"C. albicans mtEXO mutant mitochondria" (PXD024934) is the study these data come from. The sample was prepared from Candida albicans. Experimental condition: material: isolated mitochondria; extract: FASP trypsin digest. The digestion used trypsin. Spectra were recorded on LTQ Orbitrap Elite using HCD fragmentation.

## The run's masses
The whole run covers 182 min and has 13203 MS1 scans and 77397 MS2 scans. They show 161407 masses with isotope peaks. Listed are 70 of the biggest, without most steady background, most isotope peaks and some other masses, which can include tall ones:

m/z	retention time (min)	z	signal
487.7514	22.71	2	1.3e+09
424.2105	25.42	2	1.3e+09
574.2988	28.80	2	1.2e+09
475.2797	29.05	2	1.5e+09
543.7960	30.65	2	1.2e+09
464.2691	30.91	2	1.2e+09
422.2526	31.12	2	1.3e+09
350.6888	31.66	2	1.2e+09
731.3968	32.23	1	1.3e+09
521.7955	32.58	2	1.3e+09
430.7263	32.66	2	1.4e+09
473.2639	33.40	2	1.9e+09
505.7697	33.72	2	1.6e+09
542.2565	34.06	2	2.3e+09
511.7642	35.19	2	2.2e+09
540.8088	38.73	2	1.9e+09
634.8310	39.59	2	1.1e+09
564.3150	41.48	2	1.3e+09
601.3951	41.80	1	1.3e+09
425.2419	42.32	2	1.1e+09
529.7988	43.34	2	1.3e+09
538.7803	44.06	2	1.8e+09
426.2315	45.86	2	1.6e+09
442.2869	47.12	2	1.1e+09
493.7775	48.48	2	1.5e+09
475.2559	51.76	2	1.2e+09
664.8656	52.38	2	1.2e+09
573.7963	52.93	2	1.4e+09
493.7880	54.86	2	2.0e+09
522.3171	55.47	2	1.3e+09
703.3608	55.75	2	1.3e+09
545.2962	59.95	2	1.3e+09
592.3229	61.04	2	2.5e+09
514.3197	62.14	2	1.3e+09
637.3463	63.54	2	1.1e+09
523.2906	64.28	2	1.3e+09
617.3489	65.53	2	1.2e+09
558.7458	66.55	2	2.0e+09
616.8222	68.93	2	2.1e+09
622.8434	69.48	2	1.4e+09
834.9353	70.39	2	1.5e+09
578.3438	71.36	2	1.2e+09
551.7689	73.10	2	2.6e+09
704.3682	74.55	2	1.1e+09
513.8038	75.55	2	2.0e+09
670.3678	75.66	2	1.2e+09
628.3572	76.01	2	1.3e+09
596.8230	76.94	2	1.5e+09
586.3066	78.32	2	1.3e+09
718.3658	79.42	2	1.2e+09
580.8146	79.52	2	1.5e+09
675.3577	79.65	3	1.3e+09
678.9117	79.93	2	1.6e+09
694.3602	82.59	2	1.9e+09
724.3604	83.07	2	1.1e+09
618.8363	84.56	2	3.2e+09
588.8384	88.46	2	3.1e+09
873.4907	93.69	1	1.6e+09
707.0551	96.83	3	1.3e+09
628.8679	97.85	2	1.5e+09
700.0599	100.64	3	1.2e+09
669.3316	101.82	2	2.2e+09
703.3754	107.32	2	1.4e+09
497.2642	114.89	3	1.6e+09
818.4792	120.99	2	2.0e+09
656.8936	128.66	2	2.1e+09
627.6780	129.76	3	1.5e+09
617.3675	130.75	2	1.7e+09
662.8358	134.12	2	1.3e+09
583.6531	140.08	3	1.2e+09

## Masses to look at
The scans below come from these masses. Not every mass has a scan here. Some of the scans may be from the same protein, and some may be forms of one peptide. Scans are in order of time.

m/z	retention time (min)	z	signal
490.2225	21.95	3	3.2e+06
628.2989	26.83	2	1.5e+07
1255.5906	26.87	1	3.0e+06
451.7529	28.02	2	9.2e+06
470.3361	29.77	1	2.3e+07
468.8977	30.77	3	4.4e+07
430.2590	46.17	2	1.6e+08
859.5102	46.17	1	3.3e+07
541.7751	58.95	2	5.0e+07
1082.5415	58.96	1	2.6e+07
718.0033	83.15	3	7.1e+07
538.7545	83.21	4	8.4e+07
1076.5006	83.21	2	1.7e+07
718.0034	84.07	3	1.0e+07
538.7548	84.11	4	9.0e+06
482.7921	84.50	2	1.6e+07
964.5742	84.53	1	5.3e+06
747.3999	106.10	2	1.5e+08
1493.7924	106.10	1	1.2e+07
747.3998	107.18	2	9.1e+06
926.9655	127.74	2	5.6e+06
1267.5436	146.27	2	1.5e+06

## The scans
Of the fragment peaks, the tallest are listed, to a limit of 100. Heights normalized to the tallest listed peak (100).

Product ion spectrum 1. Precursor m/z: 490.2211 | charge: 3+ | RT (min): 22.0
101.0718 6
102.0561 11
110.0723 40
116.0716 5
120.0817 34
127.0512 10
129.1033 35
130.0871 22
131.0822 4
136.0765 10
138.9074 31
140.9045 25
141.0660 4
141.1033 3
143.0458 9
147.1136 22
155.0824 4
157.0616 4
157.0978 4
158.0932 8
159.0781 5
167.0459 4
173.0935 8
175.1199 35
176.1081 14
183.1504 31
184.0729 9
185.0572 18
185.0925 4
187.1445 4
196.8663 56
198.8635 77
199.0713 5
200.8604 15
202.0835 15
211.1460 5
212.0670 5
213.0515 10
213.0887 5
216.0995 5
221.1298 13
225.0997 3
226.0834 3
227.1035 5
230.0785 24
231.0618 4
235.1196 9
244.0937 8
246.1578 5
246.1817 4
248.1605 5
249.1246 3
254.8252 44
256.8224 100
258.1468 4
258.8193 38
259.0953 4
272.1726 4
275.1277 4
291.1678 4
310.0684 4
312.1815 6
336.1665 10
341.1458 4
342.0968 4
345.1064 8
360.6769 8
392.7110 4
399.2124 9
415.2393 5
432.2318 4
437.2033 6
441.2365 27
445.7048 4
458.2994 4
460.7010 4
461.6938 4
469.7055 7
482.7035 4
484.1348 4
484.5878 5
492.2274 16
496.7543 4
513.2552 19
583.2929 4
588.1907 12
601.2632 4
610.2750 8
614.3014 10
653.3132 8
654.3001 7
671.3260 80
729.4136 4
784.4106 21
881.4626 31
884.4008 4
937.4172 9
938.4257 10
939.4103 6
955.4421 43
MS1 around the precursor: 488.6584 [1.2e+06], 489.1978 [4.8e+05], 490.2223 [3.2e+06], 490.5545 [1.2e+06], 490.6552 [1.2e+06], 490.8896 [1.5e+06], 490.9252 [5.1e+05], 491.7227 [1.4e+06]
Top candidate: NDDNEPIGTNSHR
ID confidence: very high
Fragment ions: 102.0561 is immonium E, 110.0723 is immonium H, 158.0932 is y1-NH3, 175.1199 is y1, 202.0835 is a2, 212.0670 is b2-H2O, 213.0515 is b2-NH3, 230.0785 is b2, 312.1815 is y2, 336.1665 is y6²⁺, 341.1458 is NEP internal, 345.1064 is b3, 392.7110 is y7²⁺, 399.2124 is y3, 432.2318 is y8-H2O²⁺, 441.2365 is y8²⁺, 496.7543 is y9-H2O²⁺, 513.2552 is y4, 588.1907 is b5, 614.3014 is y5, 653.3132 is y6-H2O, 654.3001 is y6-NH3, 671.3260 is y6, 784.4106 is y7, 881.4626 is y8

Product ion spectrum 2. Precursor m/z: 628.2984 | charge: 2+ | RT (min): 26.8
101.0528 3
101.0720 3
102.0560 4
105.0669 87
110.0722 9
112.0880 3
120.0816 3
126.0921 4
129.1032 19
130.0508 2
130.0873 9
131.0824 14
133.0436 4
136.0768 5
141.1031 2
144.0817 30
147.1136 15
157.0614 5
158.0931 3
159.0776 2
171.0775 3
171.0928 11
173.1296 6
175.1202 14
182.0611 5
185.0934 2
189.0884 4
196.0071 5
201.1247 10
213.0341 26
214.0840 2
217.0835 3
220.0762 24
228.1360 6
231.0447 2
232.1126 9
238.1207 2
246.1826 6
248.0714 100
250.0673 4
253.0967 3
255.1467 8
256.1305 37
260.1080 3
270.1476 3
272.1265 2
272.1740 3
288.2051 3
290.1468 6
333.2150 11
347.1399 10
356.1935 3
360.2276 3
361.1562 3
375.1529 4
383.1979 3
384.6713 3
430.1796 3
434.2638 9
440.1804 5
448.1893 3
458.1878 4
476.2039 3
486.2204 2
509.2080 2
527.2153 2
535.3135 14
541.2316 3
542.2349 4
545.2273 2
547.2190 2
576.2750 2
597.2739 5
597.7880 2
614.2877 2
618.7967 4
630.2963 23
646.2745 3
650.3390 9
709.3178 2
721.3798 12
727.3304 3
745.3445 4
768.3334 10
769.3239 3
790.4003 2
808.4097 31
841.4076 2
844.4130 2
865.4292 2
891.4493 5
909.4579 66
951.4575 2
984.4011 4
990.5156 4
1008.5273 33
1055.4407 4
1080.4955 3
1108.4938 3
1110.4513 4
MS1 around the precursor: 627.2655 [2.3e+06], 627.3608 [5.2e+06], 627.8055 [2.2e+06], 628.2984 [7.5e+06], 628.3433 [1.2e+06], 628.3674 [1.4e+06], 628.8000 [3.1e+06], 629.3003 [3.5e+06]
Top candidate: SC[Carbamidomethyl]VTSADTTSVK
ID confidence: very high
Fragment ions: 129.1032 is y1-H2O, 130.0873 is y1-NH3, 131.0824 is SA-CO internal, 133.0436 is immonium C(cam), 147.1136 is y1, 159.0776 is SA internal, 171.0775 is TS-H2O internal, 173.1296 is VT-CO internal, 189.0884 is TS internal, 201.1247 is VT internal, 217.0835 is DT internal, 220.0762 is a2, 232.1126 is C[Carbamidomethyl]V-CO internal, 246.1826 is y2, 248.0714 is b2, 260.1080 is C[Carbamidomethyl]V internal, 333.2150 is y3, 347.1399 is b3, 361.1562 is C[Carbamidomethyl]VT internal, 375.1529 is TSAD internal, 430.1796 is b4-H2O, 434.2638 is y4, 448.1893 is b4, 535.3135 is y5, 576.2750 is y11-NH3²⁺, 650.3390 is y6, 721.3798 is y7, 790.4003 is y8-H2O, 808.4097 is y8, 891.4493 is y9-H2O, 909.4579 is y9, 990.5156 is y10-H2O, 1008.5273 is y10

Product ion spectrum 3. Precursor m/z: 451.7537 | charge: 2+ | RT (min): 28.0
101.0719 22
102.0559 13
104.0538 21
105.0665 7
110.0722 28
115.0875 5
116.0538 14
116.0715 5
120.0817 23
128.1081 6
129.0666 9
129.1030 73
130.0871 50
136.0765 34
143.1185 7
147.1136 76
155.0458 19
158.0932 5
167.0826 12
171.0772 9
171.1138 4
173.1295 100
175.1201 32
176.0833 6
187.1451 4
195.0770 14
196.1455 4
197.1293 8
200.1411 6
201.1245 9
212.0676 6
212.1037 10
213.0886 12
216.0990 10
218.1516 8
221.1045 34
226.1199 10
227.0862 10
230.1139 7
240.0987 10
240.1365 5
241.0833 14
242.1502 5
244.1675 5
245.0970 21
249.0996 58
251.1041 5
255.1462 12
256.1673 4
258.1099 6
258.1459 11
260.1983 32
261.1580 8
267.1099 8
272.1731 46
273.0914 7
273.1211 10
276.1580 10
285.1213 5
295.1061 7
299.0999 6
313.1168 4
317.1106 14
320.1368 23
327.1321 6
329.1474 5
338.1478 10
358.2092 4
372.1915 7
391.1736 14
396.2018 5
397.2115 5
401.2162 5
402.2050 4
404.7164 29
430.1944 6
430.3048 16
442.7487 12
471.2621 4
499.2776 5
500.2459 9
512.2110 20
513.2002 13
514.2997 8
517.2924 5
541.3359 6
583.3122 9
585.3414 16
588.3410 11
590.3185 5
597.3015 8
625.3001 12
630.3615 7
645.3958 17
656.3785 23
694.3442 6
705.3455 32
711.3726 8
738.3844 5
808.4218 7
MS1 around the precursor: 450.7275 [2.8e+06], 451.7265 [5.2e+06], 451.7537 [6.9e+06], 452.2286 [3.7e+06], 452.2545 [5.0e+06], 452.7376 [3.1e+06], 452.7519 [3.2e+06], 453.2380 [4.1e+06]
Top candidate: QESQGILK
ID confidence: moderate
Fragment ions: 101.0719 is a1, 102.0559 is immonium E, 129.1030 is y1-H2O, 130.0871 is y1-NH3, 147.1136 is y1, 230.1139 is a2, 240.0987 is b2-H2O, 241.0833 is b2-NH3, 258.1099 is b2, 260.1983 is y2, 273.1211 is SQG internal, 327.1321 is b3-H2O, 430.3048 is y4, 442.7487 is prec-H2O²⁺, 512.2110 is b5-H2O, 513.2002 is b5-NH3, 541.3359 is y5-NH3, 625.3001 is b6-H2O, 645.3958 is y6, 738.3844 is b7-H2O

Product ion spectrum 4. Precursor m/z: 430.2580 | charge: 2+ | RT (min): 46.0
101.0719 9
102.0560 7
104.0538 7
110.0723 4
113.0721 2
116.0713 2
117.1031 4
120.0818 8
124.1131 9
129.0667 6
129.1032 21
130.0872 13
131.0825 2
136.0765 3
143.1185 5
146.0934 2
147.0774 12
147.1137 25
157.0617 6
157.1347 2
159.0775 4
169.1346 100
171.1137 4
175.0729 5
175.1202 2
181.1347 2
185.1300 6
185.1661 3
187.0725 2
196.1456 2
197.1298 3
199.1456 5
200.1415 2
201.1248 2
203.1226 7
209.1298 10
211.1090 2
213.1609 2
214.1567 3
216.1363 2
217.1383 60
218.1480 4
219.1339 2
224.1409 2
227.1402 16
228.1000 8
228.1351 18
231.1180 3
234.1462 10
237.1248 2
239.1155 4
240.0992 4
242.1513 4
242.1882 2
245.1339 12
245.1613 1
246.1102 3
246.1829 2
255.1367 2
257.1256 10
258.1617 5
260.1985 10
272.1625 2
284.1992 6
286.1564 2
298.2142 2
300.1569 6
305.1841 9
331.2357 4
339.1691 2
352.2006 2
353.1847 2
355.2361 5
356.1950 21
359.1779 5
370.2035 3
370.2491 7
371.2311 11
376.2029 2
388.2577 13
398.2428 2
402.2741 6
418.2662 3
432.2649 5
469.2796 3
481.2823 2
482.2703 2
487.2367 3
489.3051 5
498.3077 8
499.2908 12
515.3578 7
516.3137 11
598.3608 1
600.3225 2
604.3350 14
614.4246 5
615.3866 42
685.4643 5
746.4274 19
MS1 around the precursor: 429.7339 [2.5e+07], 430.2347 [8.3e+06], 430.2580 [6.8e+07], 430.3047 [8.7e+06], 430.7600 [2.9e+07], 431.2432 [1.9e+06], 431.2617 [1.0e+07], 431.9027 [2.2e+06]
Top candidate: LMVQQLK
ID confidence: very high
Fragment ions: 101.0719 is immonium Q, 104.0538 is immonium M, 129.1032 is y1-H2O, 130.0872 is y1-NH3, 147.1137 is y1, 217.1383 is a2, 242.1882 is y2-H2O, 245.1339 is b2, 260.1985 is y2, 356.1950 is VQQ internal, 359.1779 is MVQ internal, 370.2491 is y3-H2O, 371.2311 is y3-NH3, 388.2577 is y3, 469.2796 is VQQL internal, 487.2367 is MVQQ internal, 498.3077 is y4-H2O, 499.2908 is y4-NH3, 516.3137 is y4, 598.3608 is y5-NH3, 600.3225 is b5, 615.3866 is y5, 746.4274 is y6

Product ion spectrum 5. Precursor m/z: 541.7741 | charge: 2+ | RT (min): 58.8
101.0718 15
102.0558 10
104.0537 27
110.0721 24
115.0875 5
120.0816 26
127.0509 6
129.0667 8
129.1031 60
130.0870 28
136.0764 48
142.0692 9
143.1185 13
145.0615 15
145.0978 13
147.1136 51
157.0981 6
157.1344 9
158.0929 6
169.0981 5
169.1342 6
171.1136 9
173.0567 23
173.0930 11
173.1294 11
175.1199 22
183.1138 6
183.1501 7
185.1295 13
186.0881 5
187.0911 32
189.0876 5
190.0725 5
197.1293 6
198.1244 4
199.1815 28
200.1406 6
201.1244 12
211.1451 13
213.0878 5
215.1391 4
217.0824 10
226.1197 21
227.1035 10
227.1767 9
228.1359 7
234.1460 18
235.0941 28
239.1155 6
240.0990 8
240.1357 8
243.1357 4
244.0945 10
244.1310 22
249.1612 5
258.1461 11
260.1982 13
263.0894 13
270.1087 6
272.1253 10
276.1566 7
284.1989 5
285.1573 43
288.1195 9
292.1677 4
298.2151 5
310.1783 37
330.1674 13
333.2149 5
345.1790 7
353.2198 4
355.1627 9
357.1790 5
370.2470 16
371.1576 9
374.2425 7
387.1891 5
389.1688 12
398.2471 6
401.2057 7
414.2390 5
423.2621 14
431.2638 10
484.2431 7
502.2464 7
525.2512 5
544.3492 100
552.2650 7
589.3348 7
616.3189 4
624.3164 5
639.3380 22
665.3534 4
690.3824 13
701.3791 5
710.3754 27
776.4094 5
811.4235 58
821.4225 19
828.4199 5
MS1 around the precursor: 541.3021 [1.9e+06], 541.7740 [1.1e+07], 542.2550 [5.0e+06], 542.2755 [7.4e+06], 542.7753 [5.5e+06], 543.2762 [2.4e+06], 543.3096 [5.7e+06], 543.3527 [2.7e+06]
Top candidate: N[Deamidated]GVTASELYK
ID confidence: very high
Fragment ions: 102.0558 is immonium E, 129.1031 is y1-H2O, 130.0870 is y1-NH3, 136.0764 is immonium Y, 145.0615 is a2, 147.1136 is y1, 173.0567 is b2, 240.1357 is GVT-H2O internal, 244.1310 is a3, 258.1461 is GVT internal, 270.1087 is ASE-H2O internal, 272.1253 is b3, 288.1195 is ASE internal, 292.1677 is y2-H2O, 310.1783 is y2, 330.1674 is SEL internal, 355.1627 is b4-H2O, 389.1688 is TASE internal, 401.2057 is ASEL internal, 423.2621 is y3, 639.3380 is y5, 710.3754 is y6, 811.4235 is y7

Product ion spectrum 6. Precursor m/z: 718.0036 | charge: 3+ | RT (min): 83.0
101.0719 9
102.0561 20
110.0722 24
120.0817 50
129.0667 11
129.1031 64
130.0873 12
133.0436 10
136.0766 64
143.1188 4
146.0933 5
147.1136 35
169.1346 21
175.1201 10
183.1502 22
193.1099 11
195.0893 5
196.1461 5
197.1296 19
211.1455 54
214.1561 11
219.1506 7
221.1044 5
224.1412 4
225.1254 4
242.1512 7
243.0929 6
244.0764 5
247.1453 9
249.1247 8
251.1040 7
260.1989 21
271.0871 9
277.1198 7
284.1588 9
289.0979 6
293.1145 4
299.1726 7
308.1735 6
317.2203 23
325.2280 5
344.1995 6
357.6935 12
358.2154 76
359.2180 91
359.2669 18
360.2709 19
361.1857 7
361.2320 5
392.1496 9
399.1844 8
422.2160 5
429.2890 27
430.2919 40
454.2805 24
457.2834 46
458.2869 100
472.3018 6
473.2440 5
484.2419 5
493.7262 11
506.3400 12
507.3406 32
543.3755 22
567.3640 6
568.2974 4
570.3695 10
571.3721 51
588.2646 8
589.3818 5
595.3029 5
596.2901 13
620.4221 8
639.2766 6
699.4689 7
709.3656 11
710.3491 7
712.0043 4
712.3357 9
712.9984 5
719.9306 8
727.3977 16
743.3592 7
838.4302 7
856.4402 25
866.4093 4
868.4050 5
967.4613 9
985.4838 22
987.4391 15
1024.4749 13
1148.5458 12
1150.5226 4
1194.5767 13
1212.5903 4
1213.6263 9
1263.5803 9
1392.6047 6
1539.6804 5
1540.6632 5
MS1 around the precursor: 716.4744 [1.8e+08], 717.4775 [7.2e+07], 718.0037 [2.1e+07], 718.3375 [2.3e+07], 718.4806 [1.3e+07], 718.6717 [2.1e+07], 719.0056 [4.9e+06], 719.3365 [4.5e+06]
Top candidate: QC[Carbamidomethyl]KPVFEDYEEC[Carbamidomethyl]LHGLK
ID confidence: very high
Fragment ions: 101.0719 is a1, 102.0561 is immonium E, 110.0722 is immonium H, 120.0817 is immonium F, 129.1031 is y1-H2O, 130.0873 is y1-NH3, 133.0436 is immonium C(cam), 136.0766 is immonium Y, 147.1136 is y1, 260.1989 is y2, 271.0871 is b2-H2O, 289.0979 is b2, 308.1735 is LHG internal, 317.2203 is y3, 325.2280 is KPV internal, 344.1995 is PVF internal, 392.1496 is FED internal, 399.1844 is b3-H2O, 454.2805 is y4, 473.2440 is PVFE internal, 484.2419 is y8-H2O²⁺, 493.7262 is b8-H2O²⁺, 567.3640 is y5, 595.3029 is b5-H2O, 596.2901 is b5-NH3, 712.0043 is prec-H2O³⁺, 712.3357 is prec-H2O³⁺+i, 727.3977 is y6, 743.3592 is b6-NH3, 838.4302 is y7-H2O, 856.4402 is y7, 868.4050 is y14²⁺, 985.4838 is y8, 987.4391 is b8-NH3, 1148.5458 is y9, 1263.5803 is y10, 1539.6804 is y12
Probable second peptide in the scan: QLGLGTNIYDADR [z=2] - 175.1201 is y1, 242.1512 is b2, 299.1726 is b3, 361.1857 is y3, 639.2766 is y5, 866.4093 is y7, 1024.4749 is y9, 1194.5767 is y11

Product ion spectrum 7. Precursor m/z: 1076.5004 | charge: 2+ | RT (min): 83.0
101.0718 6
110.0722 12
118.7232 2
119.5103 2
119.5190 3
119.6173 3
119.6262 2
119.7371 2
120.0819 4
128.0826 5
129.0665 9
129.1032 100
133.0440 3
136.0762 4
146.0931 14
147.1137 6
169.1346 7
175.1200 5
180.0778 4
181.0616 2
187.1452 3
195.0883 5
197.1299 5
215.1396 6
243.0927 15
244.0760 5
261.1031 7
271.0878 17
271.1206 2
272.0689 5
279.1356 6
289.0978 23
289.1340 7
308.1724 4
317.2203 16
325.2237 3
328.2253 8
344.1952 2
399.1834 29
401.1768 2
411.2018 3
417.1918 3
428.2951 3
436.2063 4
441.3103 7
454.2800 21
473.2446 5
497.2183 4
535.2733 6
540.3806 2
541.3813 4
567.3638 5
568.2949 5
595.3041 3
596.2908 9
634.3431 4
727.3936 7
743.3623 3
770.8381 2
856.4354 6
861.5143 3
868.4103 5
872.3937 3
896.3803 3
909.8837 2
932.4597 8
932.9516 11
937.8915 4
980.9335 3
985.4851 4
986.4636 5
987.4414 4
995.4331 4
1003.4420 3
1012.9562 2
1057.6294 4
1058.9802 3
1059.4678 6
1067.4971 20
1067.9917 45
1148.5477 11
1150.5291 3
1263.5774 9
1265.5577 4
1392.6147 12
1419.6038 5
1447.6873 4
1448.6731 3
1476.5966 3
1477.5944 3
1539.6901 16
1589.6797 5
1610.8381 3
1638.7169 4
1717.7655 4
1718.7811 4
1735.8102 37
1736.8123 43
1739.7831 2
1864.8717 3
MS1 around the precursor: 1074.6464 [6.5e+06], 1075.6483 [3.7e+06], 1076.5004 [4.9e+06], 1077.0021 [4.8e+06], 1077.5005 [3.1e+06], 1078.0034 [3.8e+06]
Same neutral mass as scan 6, at another charge and at about the same time. Recurring here: that scan's y5, y6, y7, y8, y9, y10, y12 and y14²⁺.
Top candidate: QC[Carbamidomethyl]KPVFEDYEEC[Carbamidomethyl]LHGLK
ID confidence: very high
Fragment ions: 101.0718 is a1, 110.0722 is immonium H, 120.0819 is immonium F, 129.1032 is y1-H2O, 133.0440 is immonium C(cam), 136.0762 is immonium Y, 147.1137 is y1, 169.1346 is PV-CO internal, 195.0883 is HG internal, 197.1299 is PV internal, 261.1031 is a2, 271.0878 is b2-H2O, 272.0689 is b2-NH3, 289.0978 is b2, 289.1340 is C[Carbamidomethyl]K internal, 308.1724 is LHG internal, 317.2203 is y3, 325.2237 is KPV internal, 399.1834 is b3-H2O, 417.1918 is b3, 454.2800 is y4, 473.2446 is PVFE internal, 497.2183 is b4-NH3, 567.3638 is y5, 595.3041 is b5-H2O, 596.2908 is b5-NH3, 727.3936 is y6, 743.3623 is b6-NH3, 856.4354 is y7, 868.4103 is y14²⁺, 872.3937 is b7-NH3, 909.8837 is b14-NH3²⁺, 932.4597 is y15²⁺, 937.8915 is b15-H2O²⁺, 985.4851 is y8, 987.4414 is b8-NH3, 1003.4420 is b16²⁺, 1067.4971 is prec-H2O²⁺, 1067.9917 is prec-NH3²⁺, 1148.5477 is y9, 1263.5774 is y10, 1392.6147 is y11, 1539.6901 is y12, 1718.7811 is y14-NH3, 1735.8102 is y14, 1736.8123 is y14+i

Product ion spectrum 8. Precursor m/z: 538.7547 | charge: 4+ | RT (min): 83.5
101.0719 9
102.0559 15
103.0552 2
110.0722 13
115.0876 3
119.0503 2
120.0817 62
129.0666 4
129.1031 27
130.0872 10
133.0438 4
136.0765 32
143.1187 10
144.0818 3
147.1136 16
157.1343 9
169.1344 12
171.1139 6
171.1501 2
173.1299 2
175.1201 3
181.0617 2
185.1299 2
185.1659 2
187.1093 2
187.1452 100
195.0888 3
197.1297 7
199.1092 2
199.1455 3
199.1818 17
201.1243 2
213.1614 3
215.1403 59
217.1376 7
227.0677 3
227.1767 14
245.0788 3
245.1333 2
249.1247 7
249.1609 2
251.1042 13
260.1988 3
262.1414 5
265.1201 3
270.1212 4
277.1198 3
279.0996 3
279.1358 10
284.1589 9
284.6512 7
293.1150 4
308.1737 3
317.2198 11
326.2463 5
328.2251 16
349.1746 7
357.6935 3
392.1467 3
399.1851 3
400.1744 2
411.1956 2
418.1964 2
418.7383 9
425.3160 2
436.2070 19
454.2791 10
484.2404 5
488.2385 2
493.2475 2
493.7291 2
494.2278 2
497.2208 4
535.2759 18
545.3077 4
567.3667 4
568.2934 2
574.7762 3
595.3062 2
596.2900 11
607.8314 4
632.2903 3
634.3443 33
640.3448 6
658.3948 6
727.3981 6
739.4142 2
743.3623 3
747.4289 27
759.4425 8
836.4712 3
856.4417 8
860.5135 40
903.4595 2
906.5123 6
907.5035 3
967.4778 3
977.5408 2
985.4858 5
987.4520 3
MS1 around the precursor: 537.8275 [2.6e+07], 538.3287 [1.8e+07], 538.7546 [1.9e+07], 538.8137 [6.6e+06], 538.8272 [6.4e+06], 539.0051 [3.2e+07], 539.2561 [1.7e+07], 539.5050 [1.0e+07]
Same neutral mass as scan 6, in a different charge state. Recurring here: scan 6's y1, y2, y3, y4, y5, y6, y7 and y8.
Top candidate: QC[Carbamidomethyl]KPVFEDYEEC[Carbamidomethyl]LHGLK
ID confidence: very high
Fragment ions: 101.0719 is a1, 102.0559 is immonium E, 110.0722 is immonium H, 120.0817 is immonium F, 129.1031 is y1-H2O, 130.0872 is y1-NH3, 133.0438 is immonium C(cam), 136.0765 is immonium Y, 147.1136 is y1, 260.1988 is y2, 308.1737 is LHG internal, 317.2198 is y3, 392.1467 is FED internal, 399.1851 is b3-H2O, 400.1744 is b3-NH3, 436.2070 is b7-H2O²⁺, 454.2791 is y4, 484.2404 is y8-H2O²⁺, 493.2475 is y8²⁺, 493.7291 is b8-H2O²⁺, 494.2278 is b8-H2O²⁺+i, 497.2208 is b4-NH3, 567.3667 is y5, 574.7762 is y9²⁺, 595.3062 is b5-H2O, 596.2900 is b5-NH3, 632.2903 is y10²⁺, 727.3981 is y6, 743.3623 is b6-NH3, 856.4417 is y7, 967.4778 is y8-H2O, 985.4858 is y8
Probable second peptide in the scan: VAFTIEQIR [z=2] - 171.1139 is b2, 175.1201 is y1, 545.3077 is y4, 658.3948 is y5, 759.4425 is y6, 906.5123 is y7

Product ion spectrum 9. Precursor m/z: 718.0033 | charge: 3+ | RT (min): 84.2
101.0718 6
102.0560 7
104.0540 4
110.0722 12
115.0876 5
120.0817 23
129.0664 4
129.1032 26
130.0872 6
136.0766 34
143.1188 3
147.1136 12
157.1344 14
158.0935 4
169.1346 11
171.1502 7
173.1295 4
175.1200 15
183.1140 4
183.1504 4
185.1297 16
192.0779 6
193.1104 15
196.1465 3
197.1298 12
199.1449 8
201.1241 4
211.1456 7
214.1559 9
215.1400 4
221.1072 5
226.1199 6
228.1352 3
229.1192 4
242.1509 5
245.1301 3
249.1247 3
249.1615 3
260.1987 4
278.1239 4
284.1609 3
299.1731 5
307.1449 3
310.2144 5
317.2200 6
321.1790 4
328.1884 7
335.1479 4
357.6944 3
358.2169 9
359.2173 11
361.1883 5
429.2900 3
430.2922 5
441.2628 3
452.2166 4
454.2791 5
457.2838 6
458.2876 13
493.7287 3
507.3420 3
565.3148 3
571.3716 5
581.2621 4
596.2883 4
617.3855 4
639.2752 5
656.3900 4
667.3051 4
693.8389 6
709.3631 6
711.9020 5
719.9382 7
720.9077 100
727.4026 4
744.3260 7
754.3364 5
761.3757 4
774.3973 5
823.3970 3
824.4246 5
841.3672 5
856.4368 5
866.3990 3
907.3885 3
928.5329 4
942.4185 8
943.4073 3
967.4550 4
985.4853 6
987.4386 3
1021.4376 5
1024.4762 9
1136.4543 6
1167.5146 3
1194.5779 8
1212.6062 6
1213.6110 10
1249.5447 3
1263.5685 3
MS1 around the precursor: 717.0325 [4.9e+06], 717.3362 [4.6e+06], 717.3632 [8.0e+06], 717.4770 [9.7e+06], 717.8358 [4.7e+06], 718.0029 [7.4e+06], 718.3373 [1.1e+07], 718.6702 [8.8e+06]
Same precursor as scan 6. Shared peaks include scan 6's y1, y2, y3, y4, y6, y7, y8 and y10.
Top candidate: QC[Carbamidomethyl]KPVFEDYEEC[Carbamidomethyl]LHGLK
ID confidence: very high
Fragment ions: 101.0718 is a1, 102.0560 is immonium E, 110.0722 is immonium H, 120.0817 is immonium F, 129.1032 is y1-H2O, 130.0872 is y1-NH3, 136.0766 is immonium Y, 147.1136 is y1, 260.1987 is y2, 317.2200 is y3, 454.2791 is y4, 493.7287 is b8-H2O²⁺, 596.2883 is b5-NH3, 727.4026 is y6, 856.4368 is y7, 967.4550 is y8-H2O, 985.4853 is y8, 987.4386 is b8-NH3, 1167.5146 is b9, 1263.5685 is y10
Probable second peptide in the scan: QLGLGTNIYDADR [z=2] - 175.1200 is y1, 242.1509 is b2, 299.1731 is b3, 639.2752 is y5, 866.3990 is y7, 1024.4762 is y9, 1194.5779 is y11

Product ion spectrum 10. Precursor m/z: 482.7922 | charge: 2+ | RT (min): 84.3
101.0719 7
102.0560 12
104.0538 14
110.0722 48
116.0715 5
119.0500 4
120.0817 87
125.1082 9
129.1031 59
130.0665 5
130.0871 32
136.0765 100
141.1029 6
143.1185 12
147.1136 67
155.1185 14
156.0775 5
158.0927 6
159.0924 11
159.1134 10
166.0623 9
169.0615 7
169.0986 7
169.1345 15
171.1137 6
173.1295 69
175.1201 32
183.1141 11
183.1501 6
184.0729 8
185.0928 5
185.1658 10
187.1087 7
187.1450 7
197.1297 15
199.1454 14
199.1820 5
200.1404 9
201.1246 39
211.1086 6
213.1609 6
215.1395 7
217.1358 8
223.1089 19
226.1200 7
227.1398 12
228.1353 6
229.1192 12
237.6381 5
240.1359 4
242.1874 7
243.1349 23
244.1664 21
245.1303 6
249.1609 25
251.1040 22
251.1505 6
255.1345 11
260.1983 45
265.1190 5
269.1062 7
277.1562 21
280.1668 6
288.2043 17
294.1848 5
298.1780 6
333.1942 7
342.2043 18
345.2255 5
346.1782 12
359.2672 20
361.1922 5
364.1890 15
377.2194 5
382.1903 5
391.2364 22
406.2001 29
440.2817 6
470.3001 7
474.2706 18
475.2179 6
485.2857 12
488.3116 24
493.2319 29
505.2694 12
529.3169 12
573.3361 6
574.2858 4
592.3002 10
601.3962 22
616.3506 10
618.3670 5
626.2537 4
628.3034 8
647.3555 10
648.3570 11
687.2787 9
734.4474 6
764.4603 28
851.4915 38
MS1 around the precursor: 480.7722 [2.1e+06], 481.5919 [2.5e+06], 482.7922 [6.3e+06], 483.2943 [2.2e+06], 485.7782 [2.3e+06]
Top candidate: LSYIEVLK
ID confidence: very high
Fragment ions: 102.0560 is immonium E, 129.1031 is y1-H2O, 130.0871 is y1-NH3, 136.0765 is immonium Y, 147.1136 is y1, 173.1295 is a2, 183.1141 is b2-H2O, 201.1246 is b2, 242.1874 is y2-H2O, 260.1983 is y2, 342.2043 is IEV internal, 346.1782 is b3-H2O, 359.2672 is y3, 364.1890 is b3, 406.2001 is YIE internal, 470.3001 is y4-H2O, 488.3116 is y4, 493.2319 is SYIE internal, 505.2694 is YIEV internal, 601.3962 is y5, 764.4603 is y6, 851.4915 is y7

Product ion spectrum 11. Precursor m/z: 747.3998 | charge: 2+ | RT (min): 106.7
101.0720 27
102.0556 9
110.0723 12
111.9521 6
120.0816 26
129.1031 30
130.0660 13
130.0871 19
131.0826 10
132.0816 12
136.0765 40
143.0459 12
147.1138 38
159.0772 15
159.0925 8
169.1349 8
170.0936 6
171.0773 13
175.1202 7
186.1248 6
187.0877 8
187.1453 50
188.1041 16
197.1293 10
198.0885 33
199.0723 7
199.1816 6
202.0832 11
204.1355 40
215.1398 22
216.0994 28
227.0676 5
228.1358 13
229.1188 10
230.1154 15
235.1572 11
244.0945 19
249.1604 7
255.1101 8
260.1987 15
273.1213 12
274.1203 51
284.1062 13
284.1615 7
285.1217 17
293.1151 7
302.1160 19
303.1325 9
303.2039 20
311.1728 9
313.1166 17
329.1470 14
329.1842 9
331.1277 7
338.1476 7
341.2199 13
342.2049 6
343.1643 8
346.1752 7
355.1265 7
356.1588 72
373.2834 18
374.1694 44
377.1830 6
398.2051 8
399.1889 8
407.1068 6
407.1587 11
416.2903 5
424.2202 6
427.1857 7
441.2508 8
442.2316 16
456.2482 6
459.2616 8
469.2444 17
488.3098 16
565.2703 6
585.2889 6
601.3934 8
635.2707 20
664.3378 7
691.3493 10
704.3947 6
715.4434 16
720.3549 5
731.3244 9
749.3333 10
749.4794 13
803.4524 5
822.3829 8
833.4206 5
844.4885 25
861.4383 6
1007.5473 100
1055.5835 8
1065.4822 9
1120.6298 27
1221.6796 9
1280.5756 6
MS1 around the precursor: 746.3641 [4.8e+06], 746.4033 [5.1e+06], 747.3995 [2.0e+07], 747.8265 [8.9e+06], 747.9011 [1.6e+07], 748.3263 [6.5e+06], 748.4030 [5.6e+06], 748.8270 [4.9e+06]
Top candidate: ASNTIYENLDLIK
ID confidence: very high
Fragment ions: 102.0556 is immonium E, 129.1031 is y1-H2O, 130.0871 is y1-NH3, 131.0826 is a2, 136.0765 is immonium Y, 147.1138 is y1, 159.0772 is b2, 255.1101 is b3-H2O, 260.1987 is y2, 273.1213 is b3, 285.1217 is SNT-H2O internal, 303.1325 is SNT internal, 311.1728 is NTI-H2O internal, 329.1842 is NTI internal, 342.2049 is LDL internal, 343.1643 is NLD internal, 346.1752 is a4, 356.1588 is b4-H2O, 373.2834 is y3, 374.1694 is b4, 407.1587 is YEN internal, 456.2482 is NLDL internal, 469.2444 is b5-H2O, 488.3098 is y4, 601.3934 is y5, 715.4434 is y6, 844.4885 is y7, 1007.5473 is y8, 1120.6298 is y9, 1221.6796 is y10
Probable second peptide in the scan: DWQDQMC[Carbamidomethyl]DIVGK [z=2] - 204.1355 is y2, 302.1160 is b2, 303.2039 is y3, 416.2903 is y4, 691.3493 is y6, 1065.4822 is y9

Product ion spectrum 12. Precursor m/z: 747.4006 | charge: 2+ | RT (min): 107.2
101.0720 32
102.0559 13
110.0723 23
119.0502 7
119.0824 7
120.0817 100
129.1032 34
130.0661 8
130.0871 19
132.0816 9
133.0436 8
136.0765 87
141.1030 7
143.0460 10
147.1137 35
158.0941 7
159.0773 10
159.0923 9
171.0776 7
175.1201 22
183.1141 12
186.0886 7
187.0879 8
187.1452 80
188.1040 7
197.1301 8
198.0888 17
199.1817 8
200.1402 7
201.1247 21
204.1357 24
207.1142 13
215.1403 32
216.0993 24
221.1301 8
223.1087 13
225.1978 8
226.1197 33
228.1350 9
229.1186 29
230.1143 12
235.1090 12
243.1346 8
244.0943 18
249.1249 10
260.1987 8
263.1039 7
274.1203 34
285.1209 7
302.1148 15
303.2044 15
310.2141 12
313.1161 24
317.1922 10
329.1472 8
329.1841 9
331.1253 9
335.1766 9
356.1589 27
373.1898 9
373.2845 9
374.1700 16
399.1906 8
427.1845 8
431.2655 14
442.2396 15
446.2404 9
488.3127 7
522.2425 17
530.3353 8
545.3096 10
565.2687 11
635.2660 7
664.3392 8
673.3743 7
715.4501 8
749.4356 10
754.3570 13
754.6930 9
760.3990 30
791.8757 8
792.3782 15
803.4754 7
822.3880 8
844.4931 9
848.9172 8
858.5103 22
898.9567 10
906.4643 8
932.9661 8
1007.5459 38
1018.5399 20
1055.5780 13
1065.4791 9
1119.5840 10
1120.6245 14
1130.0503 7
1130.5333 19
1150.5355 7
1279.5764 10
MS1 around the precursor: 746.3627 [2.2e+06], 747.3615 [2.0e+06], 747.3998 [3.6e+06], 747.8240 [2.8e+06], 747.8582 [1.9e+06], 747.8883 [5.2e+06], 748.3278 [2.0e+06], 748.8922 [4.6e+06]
Same precursor as scan 11. Shared peaks include that scan's b4, y1, y2, y3, y4, y7, y8 and y9.
Top candidate: ASNTIYENLDLIK
ID confidence: very high
Fragment ions: 102.0559 is immonium E, 129.1032 is y1-H2O, 130.0871 is y1-NH3, 136.0765 is immonium Y, 147.1137 is y1, 159.0773 is b2, 260.1987 is y2, 356.1589 is b4-H2O, 373.2845 is y3, 374.1700 is b4, 488.3127 is y4, 844.4931 is y7, 1007.5459 is y8, 1120.6245 is y9
Probable second peptide in the scan: TLEDELEVTEGMK [z=2] - 215.1403 is b2, 335.1766 is y3, 565.2687 is y5, 664.3392 is y6, 906.4643 is y8, 1150.5355 is y10, 1279.5764 is y11

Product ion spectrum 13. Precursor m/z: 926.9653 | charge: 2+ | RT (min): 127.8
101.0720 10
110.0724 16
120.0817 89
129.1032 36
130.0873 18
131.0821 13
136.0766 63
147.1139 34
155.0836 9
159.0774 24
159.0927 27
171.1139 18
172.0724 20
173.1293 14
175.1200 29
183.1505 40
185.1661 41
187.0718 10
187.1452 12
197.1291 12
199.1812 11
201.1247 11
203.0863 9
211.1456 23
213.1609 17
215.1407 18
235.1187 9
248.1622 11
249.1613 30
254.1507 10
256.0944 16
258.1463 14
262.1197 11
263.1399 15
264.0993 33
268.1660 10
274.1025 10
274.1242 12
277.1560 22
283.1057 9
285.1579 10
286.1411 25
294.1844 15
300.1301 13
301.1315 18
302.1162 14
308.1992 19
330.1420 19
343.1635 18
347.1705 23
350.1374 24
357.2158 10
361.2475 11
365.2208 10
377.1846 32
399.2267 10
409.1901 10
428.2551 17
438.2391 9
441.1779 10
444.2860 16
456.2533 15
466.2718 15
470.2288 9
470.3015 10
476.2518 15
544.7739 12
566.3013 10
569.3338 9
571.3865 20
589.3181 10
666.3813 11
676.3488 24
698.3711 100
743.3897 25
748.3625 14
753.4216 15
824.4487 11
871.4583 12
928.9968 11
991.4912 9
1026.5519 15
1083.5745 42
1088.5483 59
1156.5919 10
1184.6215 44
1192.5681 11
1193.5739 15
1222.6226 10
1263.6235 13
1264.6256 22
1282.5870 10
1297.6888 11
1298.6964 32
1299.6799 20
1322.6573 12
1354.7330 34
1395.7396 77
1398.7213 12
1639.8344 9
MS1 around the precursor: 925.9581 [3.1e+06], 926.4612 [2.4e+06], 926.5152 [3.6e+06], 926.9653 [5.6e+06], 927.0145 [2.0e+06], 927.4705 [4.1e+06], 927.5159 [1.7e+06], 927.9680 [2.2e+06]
Top candidate: SANGQPPLPSIDSLWDR
ID confidence: very high
Fragment ions: 101.0720 is immonium Q, 131.0821 is a2, 159.0774 is b2, 159.0927 is immonium W, 175.1200 is y1, 256.0944 is b3-NH3, 300.1301 is NGQ internal, 308.1992 is PPL internal, 330.1420 is b4, 441.1779 is b5-NH3, 544.7739 is y9²⁺, 589.3181 is y4, 676.3488 is y5, 698.3711 is y12²⁺, 748.3625 is b8-NH3, 991.4912 is y8, 1088.5483 is y9, 1184.6215 is y10-NH3, 1264.6256 is b13, 1298.6964 is y11, 1395.7396 is y12

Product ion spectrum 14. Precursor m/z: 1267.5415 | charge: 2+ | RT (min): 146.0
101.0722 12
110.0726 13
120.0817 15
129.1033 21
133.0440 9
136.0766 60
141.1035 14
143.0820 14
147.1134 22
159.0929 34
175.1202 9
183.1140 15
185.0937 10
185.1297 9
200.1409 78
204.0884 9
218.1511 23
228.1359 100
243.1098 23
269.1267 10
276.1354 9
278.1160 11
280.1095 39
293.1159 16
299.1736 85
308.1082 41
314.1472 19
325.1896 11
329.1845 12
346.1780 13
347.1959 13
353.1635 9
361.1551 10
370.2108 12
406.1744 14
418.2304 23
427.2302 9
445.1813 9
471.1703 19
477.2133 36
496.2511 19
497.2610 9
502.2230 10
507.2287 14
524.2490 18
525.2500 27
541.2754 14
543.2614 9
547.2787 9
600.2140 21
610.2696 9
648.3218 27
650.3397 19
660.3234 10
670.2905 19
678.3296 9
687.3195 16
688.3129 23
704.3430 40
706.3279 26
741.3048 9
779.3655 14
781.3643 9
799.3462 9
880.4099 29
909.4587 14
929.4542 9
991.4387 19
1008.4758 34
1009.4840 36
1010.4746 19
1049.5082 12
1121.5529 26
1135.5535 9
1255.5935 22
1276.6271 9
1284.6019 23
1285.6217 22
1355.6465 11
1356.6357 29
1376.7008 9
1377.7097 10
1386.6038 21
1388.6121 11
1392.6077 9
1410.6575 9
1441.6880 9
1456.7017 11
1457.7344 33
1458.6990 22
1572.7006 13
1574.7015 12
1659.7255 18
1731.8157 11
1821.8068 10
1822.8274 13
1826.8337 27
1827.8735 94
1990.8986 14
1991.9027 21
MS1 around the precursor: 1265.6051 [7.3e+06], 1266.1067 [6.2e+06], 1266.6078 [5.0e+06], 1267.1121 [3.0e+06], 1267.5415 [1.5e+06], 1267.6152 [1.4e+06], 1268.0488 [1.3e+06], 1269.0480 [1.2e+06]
Relative to scan 2, this peptide measures about 1278.49 Da heavier. Shared peaks include scan 2's y1, y6 and y9.
Top candidate: C[Carbamidomethyl]FYEFQSWMSC[Carbamidomethyl]VTSADTTSVK
ID confidence: very high
Fragment ions: 101.0722 is immonium Q, 120.0817 is immonium F, 129.1033 is y1-H2O, 133.0440 is a1, 136.0766 is immonium Y, 147.1134 is y1, 159.0929 is immonium W, 280.1095 is a2, 308.1082 is b2, 361.1551 is C[Carbamidomethyl]VT internal, 471.1703 is b3, 496.2511 is y10-NH3²⁺, 600.2140 is b4, 650.3397 is y6, 704.3430 is y7-NH3, 909.4587 is y9, 1255.5935 is y12, 1386.6038 is y13, 1572.7006 is y14, 1659.7255 is y15

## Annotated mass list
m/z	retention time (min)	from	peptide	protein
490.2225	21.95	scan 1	NDDNEPIGTNSHR	SMI1
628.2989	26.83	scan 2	SC[Carbamidomethyl]VTSADTTSVK	NADH dehydrogenase [ubiquinone] iron-sulfur protein 5 (A0A1D8PJR3)
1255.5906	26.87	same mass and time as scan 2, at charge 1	SC[Carbamidomethyl]VTSADTTSVK	NADH dehydrogenase [ubiquinone] iron-sulfur protein 5 (A0A1D8PJR3)
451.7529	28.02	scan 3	QESQGILK (uncertain)	-
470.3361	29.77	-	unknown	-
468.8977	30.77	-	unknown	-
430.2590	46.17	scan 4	LMVQQLK	NADH dehydrogenase [ubiquinone] iron-sulfur protein 5 (A0A1D8PJR3)
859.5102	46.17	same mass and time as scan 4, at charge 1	LMVQQLK	NADH dehydrogenase [ubiquinone] iron-sulfur protein 5 (A0A1D8PJR3)
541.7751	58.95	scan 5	N[Deamidated]GVTASELYK	NADH dehydrogenase [ubiquinone] iron-sulfur protein 5 (A0A1D8PJR3)
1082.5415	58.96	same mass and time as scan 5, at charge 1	N[Deamidated]GVTASELYK	NADH dehydrogenase [ubiquinone] iron-sulfur protein 5 (A0A1D8PJR3)
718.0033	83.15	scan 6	QC[Carbamidomethyl]KPVFEDYEEC[Carbamidomethyl]LHGLK	NADH dehydrogenase [ubiquinone] iron-sulfur protein 5 (A0A1D8PJR3)
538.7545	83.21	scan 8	QC[Carbamidomethyl]KPVFEDYEEC[Carbamidomethyl]LHGLK	NADH dehydrogenase [ubiquinone] iron-sulfur protein 5 (A0A1D8PJR3)
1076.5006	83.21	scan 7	QC[Carbamidomethyl]KPVFEDYEEC[Carbamidomethyl]LHGLK	NADH dehydrogenase [ubiquinone] iron-sulfur protein 5 (A0A1D8PJR3)
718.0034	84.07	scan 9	QC[Carbamidomethyl]KPVFEDYEEC[Carbamidomethyl]LHGLK	NADH dehydrogenase [ubiquinone] iron-sulfur protein 5 (A0A1D8PJR3)
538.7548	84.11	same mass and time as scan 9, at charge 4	QC[Carbamidomethyl]KPVFEDYEEC[Carbamidomethyl]LHGLK	NADH dehydrogenase [ubiquinone] iron-sulfur protein 5 (A0A1D8PJR3)
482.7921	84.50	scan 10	LSYIEVLK	SMI1
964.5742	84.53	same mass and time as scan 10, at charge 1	LSYIEVLK	SMI1
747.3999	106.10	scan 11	ASNTIYENLDLIK	NADH dehydrogenase [ubiquinone] iron-sulfur protein 5 (A0A1D8PJR3)
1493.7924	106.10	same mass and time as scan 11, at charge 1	ASNTIYENLDLIK	NADH dehydrogenase [ubiquinone] iron-sulfur protein 5 (A0A1D8PJR3)
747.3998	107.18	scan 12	ASNTIYENLDLIK	NADH dehydrogenase [ubiquinone] iron-sulfur protein 5 (A0A1D8PJR3)
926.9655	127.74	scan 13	SANGQPPLPSIDSLWDR	SMI1
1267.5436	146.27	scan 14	C[Carbamidomethyl]FYEFQSWMSC[Carbamidomethyl]VTSADTTSVK	NADH dehydrogenase [ubiquinone] iron-sulfur protein 5 (A0A1D8PJR3)

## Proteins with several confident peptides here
- Scans 1, 10 and 13: 3 peptides of Smi1p (SMI1, A0A1D8PE53). These scans cover residues 29-41, 89-105 and 359-366 of its 620 residues.
- Scans 2, 4, 5, 6, 7, 8, 9, 11, 12 and 14: 6 peptides of NADH dehydrogenase [ubiquinone] iron-sulfur protein 5 (CAALFM_C303340CA, A0A1D8PJR3). These scans cover residues 13-50, 57-63 and 70-92 of its 94 residues.